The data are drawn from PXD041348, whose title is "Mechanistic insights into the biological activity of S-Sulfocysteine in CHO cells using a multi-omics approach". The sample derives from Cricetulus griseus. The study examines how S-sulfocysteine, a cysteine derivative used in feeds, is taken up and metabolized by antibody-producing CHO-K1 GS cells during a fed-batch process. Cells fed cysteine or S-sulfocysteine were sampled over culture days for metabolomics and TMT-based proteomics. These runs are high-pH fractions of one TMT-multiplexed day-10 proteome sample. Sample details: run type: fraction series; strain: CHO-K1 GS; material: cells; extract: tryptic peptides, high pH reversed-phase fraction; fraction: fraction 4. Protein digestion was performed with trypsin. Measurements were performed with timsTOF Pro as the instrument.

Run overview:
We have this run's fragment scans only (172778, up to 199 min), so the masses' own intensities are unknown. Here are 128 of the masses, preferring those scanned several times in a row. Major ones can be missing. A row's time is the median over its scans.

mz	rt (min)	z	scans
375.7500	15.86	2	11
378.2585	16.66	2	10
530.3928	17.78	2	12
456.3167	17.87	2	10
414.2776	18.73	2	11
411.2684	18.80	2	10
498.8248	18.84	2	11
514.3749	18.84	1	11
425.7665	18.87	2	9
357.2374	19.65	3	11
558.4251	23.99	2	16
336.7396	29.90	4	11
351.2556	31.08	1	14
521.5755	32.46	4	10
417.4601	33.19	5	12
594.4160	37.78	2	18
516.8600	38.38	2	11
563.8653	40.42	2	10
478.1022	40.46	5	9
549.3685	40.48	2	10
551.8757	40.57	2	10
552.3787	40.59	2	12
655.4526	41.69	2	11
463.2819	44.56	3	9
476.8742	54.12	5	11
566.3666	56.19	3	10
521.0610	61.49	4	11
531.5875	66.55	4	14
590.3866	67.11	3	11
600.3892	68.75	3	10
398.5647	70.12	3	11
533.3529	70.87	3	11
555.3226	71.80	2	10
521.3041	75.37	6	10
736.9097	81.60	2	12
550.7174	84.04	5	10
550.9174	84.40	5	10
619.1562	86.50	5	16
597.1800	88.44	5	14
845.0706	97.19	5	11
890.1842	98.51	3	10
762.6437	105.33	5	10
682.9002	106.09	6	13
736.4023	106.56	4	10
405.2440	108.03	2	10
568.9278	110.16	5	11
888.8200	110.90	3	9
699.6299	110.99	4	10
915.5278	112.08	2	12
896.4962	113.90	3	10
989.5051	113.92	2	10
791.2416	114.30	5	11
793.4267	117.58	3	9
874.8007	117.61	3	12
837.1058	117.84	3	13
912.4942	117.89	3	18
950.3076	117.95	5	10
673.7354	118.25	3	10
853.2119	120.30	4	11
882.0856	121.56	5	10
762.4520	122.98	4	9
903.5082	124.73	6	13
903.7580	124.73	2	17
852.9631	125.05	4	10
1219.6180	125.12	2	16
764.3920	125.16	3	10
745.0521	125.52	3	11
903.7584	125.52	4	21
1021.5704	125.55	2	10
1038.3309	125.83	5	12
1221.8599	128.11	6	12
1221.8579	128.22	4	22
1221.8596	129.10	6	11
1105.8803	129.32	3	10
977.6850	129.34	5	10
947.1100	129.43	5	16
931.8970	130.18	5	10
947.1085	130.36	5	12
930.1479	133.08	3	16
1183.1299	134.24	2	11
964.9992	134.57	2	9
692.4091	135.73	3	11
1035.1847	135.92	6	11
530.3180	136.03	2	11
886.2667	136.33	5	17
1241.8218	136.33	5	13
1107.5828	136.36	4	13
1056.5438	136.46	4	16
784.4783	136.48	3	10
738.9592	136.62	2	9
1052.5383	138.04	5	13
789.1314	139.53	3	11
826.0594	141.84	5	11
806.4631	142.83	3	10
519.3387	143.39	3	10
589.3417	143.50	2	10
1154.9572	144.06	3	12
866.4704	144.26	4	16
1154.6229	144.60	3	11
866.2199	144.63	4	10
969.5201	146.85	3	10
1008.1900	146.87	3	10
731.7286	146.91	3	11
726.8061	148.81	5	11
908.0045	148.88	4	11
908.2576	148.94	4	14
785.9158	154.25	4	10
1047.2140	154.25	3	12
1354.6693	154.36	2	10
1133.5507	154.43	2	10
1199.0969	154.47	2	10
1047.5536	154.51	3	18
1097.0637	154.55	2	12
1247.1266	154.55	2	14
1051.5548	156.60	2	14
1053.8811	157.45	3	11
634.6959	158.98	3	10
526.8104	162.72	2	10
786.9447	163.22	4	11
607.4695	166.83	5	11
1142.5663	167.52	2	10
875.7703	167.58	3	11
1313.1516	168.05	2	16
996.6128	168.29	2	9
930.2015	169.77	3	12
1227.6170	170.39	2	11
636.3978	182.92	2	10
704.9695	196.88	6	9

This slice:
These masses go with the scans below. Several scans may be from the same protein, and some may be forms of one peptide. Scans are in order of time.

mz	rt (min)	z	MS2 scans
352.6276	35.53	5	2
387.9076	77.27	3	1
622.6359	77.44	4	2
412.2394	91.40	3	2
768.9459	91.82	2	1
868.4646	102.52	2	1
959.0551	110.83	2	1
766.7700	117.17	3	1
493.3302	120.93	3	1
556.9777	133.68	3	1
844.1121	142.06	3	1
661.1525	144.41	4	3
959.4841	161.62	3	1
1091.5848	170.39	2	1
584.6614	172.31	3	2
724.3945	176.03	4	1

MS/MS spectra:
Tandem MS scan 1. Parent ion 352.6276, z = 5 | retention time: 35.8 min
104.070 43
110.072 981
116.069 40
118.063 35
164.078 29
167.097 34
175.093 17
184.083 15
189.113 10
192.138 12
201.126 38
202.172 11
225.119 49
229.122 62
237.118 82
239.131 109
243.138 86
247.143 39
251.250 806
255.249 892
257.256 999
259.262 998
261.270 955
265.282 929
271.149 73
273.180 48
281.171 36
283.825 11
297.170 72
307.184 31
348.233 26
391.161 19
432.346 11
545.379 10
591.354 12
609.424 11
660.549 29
Putative IDs: unassigned

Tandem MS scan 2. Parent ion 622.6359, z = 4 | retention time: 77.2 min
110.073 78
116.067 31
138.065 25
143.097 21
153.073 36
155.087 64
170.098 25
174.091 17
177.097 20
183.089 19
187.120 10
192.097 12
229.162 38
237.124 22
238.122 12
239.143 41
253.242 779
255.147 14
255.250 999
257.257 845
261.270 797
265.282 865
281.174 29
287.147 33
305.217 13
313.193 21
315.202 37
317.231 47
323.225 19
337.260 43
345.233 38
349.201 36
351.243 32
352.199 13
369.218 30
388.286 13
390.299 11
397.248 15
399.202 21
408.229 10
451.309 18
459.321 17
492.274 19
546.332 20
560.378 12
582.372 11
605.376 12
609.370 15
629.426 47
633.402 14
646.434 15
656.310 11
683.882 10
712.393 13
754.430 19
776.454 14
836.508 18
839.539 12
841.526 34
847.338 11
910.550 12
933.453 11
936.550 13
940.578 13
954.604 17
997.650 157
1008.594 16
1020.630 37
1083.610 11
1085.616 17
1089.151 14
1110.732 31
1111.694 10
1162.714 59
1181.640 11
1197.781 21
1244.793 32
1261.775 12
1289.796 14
Putative IDs:
1) (+304.21)-K(+304.21)GPEAAQSIPVK(+304.21)PPR (prob. 90%)
Source protein: Protein kinase C delta-binding protein (I79_022091, G3IEE4)
Peak annotations: y2-NH3 at 255.147 | cleaved tag at 305.217 | y3-NH3 at 352.199 | y3 at 369.218 | b5++ at 546.332 | y6 at 997.650 | b4 at 1020.630 | y7 at 1110.732 | b6 at 1162.714 | y8 at 1197.781

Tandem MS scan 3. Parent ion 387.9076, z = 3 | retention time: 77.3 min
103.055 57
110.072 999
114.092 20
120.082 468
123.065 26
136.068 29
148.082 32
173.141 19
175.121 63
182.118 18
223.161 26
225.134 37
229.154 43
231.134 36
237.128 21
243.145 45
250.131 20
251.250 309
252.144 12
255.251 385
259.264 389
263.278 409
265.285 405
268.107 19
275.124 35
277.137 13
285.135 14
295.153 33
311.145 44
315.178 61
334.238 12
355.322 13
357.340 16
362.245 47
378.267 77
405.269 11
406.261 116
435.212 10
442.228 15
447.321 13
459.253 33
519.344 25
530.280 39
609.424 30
Putative IDs:
1) (+304.21)-TILAFHR (prob. 90%)
Source protein: Conserved oligomeric Golgi complex subunit 8 (Cog8, A0A9J7GSR7)
Peak annotations: imm. H at 110.072 | imm. F at 120.082 | y2-NH3++ at 148.082 | y1 at 175.121 | FH internal at 285.135 | y2-NH3 at 295.153 | a1 at 378.267 | b1 at 406.261 | y3-NH3 at 442.228 | y3 at 459.253 | b2 at 519.344 | y4 at 530.280

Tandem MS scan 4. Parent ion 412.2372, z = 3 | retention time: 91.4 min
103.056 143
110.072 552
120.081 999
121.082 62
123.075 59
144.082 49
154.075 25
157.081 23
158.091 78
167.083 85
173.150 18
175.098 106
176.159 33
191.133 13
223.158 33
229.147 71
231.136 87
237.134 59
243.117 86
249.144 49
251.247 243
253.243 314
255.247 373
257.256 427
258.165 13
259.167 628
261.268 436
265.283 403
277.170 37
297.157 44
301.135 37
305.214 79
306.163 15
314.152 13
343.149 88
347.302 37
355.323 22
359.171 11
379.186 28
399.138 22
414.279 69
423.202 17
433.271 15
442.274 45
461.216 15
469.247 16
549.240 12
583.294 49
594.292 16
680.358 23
Putative IDs:
1) (+304.21)-HLPNFFR (prob. 95%)
Source protein: tRNA (guanine-N(7)-)-methyltransferase (Mettl1, A0A9J7F300)
Peak annotations: imm. H at 110.072 | imm. F at 120.081 | y1-NH3 at 158.091 | cleaved tag at 305.214 | PNF internal at 359.171 | a1 at 414.279 | b1 at 442.274 | y3 at 469.247 | y4 at 583.294 | y5 at 680.358

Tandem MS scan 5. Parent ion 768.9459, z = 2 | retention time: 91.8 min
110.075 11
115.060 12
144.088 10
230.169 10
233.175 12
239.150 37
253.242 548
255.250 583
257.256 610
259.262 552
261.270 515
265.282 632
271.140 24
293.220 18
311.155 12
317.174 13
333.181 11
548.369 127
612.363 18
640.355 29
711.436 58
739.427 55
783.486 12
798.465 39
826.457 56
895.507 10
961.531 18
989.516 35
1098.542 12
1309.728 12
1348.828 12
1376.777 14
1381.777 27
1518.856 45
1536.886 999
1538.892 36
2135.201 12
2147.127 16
Putative IDs:
1) (+304.21)-STFVSYPK(+304.21) (prob. 90%)
Source protein: Polyprenal reductase (H671_1g1451, A0A061IN42)
Peak annotations: y2 at 548.369 | a3 at 612.363 | b3 at 640.355 | y3 at 711.436 | b4 at 739.427 | y4 at 798.465 | b5 at 826.457 | a6 at 961.531 | b6 at 989.516 | precursor at 1536.886

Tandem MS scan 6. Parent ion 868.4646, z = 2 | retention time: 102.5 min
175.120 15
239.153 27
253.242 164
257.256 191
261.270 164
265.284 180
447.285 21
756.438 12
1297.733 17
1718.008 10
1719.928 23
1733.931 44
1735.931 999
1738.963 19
Putative IDs:
1) (+304.21)-AAPGGGFQNIAC(+57.02)LR (prob. 60%)
2) something else (prob. 40%)
Source protein: tRNA (guanine-N(7)-)-methyltransferase (Mettl1, A0A9J7F300), if the peptide is right
Peak annotations: y1 at 175.120 | b2 at 447.285 | precursor at 1735.931

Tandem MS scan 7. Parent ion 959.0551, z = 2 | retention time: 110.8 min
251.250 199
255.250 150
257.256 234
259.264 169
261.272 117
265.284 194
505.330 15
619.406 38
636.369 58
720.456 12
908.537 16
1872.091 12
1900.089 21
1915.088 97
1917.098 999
Putative IDs:
1) (+304.21)-TVMPYISTTPAK(+304.21) (prob. 90%)
Source protein: Integrin beta (Itgb1, G3HZ55)
Peak annotations: b2 at 505.330 | y3 at 619.406 | b3 at 636.369 | y4 at 720.456 | y6 at 908.537 | precursor at 1917.098

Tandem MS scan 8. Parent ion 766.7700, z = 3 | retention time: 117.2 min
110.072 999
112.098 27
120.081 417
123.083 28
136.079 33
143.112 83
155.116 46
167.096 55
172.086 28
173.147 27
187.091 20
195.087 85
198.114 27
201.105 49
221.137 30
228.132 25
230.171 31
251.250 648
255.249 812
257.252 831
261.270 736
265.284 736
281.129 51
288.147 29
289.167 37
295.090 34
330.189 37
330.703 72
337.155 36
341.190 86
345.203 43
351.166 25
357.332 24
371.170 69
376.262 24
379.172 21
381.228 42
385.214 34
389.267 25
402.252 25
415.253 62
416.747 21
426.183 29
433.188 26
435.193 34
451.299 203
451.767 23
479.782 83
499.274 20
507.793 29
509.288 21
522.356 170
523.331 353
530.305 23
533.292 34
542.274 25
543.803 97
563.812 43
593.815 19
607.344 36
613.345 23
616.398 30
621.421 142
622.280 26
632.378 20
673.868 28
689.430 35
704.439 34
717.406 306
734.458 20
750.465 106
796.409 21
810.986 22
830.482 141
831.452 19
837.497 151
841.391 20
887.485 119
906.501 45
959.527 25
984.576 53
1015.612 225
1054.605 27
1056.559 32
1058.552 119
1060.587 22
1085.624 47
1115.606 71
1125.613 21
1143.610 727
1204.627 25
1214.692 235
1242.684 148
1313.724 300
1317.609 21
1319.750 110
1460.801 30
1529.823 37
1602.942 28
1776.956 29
Putative IDs:
1) (+304.21)-AFHGLAGGAGVAFSEVAK(+304.21) as its M+1 isotope (prob. 99%)
Source protein: Xylulose kinase (A0A8C2MKW5)
Peak annotations: imm. H at 110.072 | imm. F at 120.081 | AGV internal at 228.132 | b7++ at 479.782 | b8-H2O++ at 499.274 | y2 at 522.356 | b9++ at 543.803 | y3 at 621.421 | a3 at 632.378 | b4 at 717.406 | y4 at 750.465 | b5 at 830.482 | y5 at 837.497 | y6 at 984.576 | b10-H2O at 1125.613 | b10 at 1143.610 | a11 at 1214.692 | b11 at 1242.684 | b12 at 1313.724 | b13 at 1460.801 | b14-H2O at 1529.823

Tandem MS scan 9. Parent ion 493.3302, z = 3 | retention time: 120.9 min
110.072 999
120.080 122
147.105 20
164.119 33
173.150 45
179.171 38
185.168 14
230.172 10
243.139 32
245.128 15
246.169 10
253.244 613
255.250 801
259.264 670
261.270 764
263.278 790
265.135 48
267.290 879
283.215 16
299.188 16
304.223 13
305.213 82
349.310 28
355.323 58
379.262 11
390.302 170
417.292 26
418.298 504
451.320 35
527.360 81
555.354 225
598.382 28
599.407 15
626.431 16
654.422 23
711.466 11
Putative IDs:
1) (+304.21)-LHVLLFK(+304.21) (prob. 65%)
2) something else (prob. 35%)
Source protein: Protein kinase C delta-binding protein (I79_022091, G3IEE4), if the peptide is right
Peak annotations: imm. H at 110.072 | imm. F at 120.080 | cleaved tag at 305.213 | a1 at 390.302 | b1 at 418.298 | y1 at 451.320 | a2 at 527.360 | b2 at 555.354 | y2 at 598.382 | a3 at 626.431 | b3 at 654.422 | y3 at 711.466

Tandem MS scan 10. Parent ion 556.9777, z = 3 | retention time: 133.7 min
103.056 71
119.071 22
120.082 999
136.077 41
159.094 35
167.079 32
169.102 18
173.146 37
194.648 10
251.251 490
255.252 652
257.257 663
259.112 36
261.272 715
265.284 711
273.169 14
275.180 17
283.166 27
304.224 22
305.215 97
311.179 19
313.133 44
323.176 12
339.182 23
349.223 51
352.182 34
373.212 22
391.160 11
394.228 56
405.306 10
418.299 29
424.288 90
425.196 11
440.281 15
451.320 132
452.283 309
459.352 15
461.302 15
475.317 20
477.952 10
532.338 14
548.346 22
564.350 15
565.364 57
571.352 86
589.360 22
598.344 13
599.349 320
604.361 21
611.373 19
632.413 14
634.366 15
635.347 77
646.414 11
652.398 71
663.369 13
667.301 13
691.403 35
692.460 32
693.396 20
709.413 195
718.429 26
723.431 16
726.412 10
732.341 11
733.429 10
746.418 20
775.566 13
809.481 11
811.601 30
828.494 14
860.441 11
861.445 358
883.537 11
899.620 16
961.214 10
Putative IDs:
1) (+304.21)-FFFDVGSNK(+304.21) (prob. 99%)
Source protein: Purine rich element binding protein A (A0A8C2LFX2)
Peak annotations: imm. F at 120.082 | cleaved tag at 305.215 | a1 at 424.288 | y1 at 451.320 | b1 at 452.283 | y2 at 565.364 | a2 at 571.352 | b2 at 599.349 | y3 at 652.398 | y4-H2O at 691.403 | y4 at 709.413 | a3 at 718.429 | b3 at 746.418 | b4 at 861.445

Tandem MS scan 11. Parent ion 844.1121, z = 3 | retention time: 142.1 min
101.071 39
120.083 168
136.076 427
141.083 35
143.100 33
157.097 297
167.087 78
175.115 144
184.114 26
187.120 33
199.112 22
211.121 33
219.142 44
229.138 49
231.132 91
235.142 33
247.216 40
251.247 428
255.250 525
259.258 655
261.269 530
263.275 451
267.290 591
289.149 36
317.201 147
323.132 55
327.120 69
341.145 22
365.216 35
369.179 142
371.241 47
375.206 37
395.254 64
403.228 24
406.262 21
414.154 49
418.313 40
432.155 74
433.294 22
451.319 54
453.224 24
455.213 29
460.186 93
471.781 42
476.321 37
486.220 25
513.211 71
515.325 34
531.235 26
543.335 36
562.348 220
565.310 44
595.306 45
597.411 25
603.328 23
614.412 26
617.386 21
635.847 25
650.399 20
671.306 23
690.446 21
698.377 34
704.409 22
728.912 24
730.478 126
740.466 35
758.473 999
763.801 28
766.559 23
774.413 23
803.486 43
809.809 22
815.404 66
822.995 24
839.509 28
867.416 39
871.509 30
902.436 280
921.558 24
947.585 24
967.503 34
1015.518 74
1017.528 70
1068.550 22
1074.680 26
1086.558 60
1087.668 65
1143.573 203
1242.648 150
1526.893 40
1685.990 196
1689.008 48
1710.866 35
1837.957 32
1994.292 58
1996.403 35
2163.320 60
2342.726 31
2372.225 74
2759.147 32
Putative IDs:
1) (+304.21)-LGSPVPSC(+57.02)SVVGAISSYYVQR (prob. 90%)
Source protein: Xylulose kinase (A0A8C2MKW5)
Peak annotations: imm. Q at 101.071 | imm. Y at 136.076 | PSC(+57.02)S internal at 432.155 | b3 at 562.348 | y4 at 565.310 | a5 at 730.478 | b5-H2O at 740.466 | b5 at 758.473 | y6 at 815.404 | y7 at 902.436 | y8 at 1015.518 | y9-H2O at 1068.550 | y9 at 1086.558 | y10 at 1143.573 | y11 at 1242.648

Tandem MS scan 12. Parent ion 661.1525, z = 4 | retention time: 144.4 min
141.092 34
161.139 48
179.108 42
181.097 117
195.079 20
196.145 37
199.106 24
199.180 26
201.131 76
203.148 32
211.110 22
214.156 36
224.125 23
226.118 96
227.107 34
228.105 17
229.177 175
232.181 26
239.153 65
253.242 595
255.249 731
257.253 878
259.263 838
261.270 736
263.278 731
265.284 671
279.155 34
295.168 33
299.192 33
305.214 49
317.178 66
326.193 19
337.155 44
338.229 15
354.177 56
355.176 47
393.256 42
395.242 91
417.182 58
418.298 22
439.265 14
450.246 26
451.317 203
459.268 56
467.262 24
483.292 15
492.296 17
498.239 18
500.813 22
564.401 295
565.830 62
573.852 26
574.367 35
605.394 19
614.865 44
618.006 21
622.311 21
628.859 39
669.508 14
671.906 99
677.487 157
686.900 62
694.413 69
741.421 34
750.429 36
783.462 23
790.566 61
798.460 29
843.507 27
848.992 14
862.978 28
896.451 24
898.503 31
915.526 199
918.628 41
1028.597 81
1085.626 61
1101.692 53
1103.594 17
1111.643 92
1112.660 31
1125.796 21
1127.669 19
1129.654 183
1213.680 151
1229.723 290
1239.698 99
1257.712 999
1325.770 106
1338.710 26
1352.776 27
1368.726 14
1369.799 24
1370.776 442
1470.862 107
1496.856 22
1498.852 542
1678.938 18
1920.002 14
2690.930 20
Putative IDs:
1) (+304.21)-LRPEDITQIQPQQLLLK(+304.21) (prob. 99%)
Source protein: Integrin beta (Itgb1, G3HZ55)
Peak annotations: cleaved tag at 305.214 | QPQ internal at 354.177 | b1 at 418.298 | y1 at 451.317 | QIQP internal at 467.262 | QQLL internal at 483.292 | y2 at 564.401 | y3 at 677.487 | b10-NH3++ at 741.421 | b4-NH3 at 783.462 | y4 at 790.566 | b11++ at 798.460 | b5-NH3 at 898.503 | b5 at 915.526 | y5 at 918.628 | b6 at 1028.597 | b7-H2O at 1111.643 | y16++ at 1112.660 | b7 at 1129.654 | a8 at 1229.723 | b8-H2O at 1239.698 | b8 at 1257.712 | b9-H2O at 1352.776 | b9 at 1370.776 | a10 at 1470.862 | b10 at 1498.852

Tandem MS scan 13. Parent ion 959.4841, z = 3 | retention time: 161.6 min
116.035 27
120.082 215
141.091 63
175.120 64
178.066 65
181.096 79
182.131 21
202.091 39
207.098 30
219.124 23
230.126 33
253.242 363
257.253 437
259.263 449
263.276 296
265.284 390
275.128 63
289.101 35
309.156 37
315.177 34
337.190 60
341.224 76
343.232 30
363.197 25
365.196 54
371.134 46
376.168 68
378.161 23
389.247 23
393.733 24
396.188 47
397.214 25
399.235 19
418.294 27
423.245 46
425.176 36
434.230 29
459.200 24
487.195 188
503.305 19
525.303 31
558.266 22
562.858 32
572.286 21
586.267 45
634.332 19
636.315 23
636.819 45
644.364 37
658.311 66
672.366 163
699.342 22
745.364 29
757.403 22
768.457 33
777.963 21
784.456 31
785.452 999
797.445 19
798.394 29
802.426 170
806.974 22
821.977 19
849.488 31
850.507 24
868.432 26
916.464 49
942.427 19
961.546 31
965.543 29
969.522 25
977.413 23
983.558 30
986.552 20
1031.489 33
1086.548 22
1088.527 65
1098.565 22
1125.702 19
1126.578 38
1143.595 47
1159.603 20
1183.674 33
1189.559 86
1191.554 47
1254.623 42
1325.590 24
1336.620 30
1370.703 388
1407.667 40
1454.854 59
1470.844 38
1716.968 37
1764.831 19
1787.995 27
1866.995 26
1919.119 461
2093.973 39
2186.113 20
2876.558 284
Putative IDs:
1) (+304.21)-YGFLPTC(+57.02)QVVAFTGDNPASLAGMR (prob. 99%)
Source protein: Xylulose kinase (A0A8C2MKW5)
Peak annotations: imm. F at 120.082 | y1 at 175.120 | y6-NH3++ at 309.156 | PTC(+57.02)Q internal at 487.195 | b2 at 525.303 | PTC(+57.02)QV internal at 586.267 | y6 at 634.332 | a3 at 644.364 | b3 at 672.366 | y15-NH3++ at 745.364 | b4 at 785.452 | y8 at 802.426 | y9 at 916.464 | b6-H2O at 965.543 | b6 at 983.558 | y10 at 1031.489 | y11 at 1088.527 | b7 at 1143.595 | y12 at 1189.559 | b8-NH3 at 1254.623 | y13 at 1336.620 | b9 at 1370.703 | y14 at 1407.667

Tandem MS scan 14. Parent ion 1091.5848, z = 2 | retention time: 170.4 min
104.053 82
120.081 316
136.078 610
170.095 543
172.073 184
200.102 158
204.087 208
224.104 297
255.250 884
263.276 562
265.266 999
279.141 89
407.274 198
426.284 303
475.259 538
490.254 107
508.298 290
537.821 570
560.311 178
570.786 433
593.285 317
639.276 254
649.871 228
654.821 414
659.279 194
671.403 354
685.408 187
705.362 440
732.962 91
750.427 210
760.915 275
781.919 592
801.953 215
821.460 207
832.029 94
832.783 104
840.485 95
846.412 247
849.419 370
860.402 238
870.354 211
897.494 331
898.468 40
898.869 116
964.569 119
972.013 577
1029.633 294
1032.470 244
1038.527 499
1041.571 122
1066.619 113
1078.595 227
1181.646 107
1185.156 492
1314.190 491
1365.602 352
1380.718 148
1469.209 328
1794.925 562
Putative IDs: unassigned

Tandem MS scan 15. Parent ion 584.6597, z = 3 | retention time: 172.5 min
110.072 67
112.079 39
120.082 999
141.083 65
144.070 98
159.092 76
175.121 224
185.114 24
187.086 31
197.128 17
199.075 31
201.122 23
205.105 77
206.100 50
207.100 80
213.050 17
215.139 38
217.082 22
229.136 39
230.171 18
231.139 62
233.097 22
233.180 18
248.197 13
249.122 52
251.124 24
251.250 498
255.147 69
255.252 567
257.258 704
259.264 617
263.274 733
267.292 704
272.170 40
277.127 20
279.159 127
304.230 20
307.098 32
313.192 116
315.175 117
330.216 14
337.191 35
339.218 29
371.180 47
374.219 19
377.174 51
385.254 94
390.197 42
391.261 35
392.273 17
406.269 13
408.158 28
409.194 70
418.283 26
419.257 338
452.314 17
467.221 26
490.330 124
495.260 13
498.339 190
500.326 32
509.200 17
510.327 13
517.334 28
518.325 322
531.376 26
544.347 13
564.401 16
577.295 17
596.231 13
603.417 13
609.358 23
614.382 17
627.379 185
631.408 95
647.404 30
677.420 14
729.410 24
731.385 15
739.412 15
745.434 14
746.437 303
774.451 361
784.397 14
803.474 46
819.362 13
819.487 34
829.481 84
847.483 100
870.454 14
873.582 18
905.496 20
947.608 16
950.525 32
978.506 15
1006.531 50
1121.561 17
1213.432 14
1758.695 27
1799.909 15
Putative IDs:
1) (+304.21)-NVLDTMFELLPR (prob. 99%)
Source protein: Two pore calcium channel protein 1 (Tpcn1, A0A8C2MHC3)
Peak annotations: imm. F at 120.082 | y1 at 175.121 | y2-NH3 at 255.147 | y2 at 272.170 | y3 at 385.254 | a1 at 391.261 | MFE internal at 408.158 | b1 at 419.257 | a2 at 490.330 | y8-NH3++ at 495.260 | y4 at 498.339 | b2 at 518.325 | a3 at 603.417 | b3-NH3 at 614.382 | y5 at 627.379 | b3 at 631.408 | b4-NH3 at 729.410 | b4 at 746.437 | y6 at 774.451 | a5 at 819.487 | b5-H2O at 829.481 | b5 at 847.483 | y7 at 905.496 | y8 at 1006.531 | y9 at 1121.561

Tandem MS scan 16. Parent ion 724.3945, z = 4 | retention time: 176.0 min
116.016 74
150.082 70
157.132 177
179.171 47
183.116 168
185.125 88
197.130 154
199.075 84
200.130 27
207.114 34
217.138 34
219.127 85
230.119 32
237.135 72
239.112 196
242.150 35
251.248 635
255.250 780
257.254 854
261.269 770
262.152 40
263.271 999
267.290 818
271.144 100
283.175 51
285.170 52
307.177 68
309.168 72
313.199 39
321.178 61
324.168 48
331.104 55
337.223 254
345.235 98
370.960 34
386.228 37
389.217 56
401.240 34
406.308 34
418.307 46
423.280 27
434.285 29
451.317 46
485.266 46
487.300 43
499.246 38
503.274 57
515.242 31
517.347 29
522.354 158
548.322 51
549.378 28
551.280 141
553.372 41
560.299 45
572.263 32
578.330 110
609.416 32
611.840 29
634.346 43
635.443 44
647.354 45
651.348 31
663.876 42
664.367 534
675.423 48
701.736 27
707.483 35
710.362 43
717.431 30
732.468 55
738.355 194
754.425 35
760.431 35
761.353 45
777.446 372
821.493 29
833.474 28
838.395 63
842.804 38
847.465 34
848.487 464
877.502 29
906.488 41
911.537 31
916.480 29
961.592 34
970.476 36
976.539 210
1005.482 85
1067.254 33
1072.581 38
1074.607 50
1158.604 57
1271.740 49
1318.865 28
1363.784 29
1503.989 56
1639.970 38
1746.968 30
Putative IDs:
1) (+304.21)-LC(+57.02)C(+57.02)PVALAQDVTQALEDALAK(+304.21) (prob. 90%)
Source protein: Conserved oligomeric Golgi complex subunit 8 (Cog8, A0A9J7GSR7)
Peak annotations: y4-NH3++ at 345.235 | y1-NH3 at 434.285 | y1 at 451.317 | y2 at 522.354 | b2 at 578.330 | y3 at 635.443 | a3 at 710.362 | b3 at 738.355 | y5 at 821.493 | b5-H2O at 916.480 | y10 at 1363.784

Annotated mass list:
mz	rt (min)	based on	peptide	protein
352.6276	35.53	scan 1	no label	-
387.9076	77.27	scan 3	(+304.21)-TILAFHR	Cog8
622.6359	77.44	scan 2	(+304.21)-K(+304.21)GPEAAQSIPVK(+304.21)PPR	Protein kinase C delta-binding protein (G3IEE4)
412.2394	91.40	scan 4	(+304.21)-HLPNFFR	Mettl1
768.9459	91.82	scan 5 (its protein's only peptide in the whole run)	(+304.21)-STFVSYPK(+304.21)	Polyprenal reductase (A0A061IN42) (rests on one peptide)
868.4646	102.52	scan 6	(+304.21)-AAPGGGFQNIAC(+57.02)LR (uncertain)	Mettl1, if the peptide is right
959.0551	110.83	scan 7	(+304.21)-TVMPYISTTPAK(+304.21)	Itgb1
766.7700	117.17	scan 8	(+304.21)-AFHGLAGGAGVAFSEVAK(+304.21) as its M+1 isotope	Xylulose kinase (A0A8C2MKW5)
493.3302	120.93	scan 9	(+304.21)-LHVLLFK(+304.21) (uncertain)	Protein kinase C delta-binding protein (G3IEE4), if the peptide is right
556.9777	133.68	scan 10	(+304.21)-FFFDVGSNK(+304.21)	Purine rich element binding protein A (A0A8C2LFX2)
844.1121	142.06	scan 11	(+304.21)-LGSPVPSC(+57.02)SVVGAISSYYVQR	Xylulose kinase (A0A8C2MKW5)
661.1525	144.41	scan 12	(+304.21)-LRPEDITQIQPQQLLLK(+304.21)	Itgb1
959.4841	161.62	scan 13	(+304.21)-YGFLPTC(+57.02)QVVAFTGDNPASLAGMR	Xylulose kinase (A0A8C2MKW5)
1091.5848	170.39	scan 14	no label	-
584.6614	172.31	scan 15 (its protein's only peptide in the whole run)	(+304.21)-NVLDTMFELLPR	Tpcn1 (rests on one peptide)
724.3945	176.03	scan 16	(+304.21)-LC(+57.02)C(+57.02)PVALAQDVTQALEDALAK(+304.21)	Cog8

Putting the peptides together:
- Scans 3 and 16: 2 peptides of Conserved oligomeric Golgi complex subunit 8 (Cog8, A0A9J7GSR7). These scans cover residues 457-477 and 481-487 of its 644 residues.
- Scans 7 and 12: 2 peptides of Integrin beta (Itgb1, G3HZ55). These scans cover residues 106-122 and 191-202 of its 798 residues.
- Scans 8, 11 and 13: 3 peptides of Xylulose kinase (A0A8C2MKW5). These scans cover residues 257-301 and 489-506 of its 548 residues.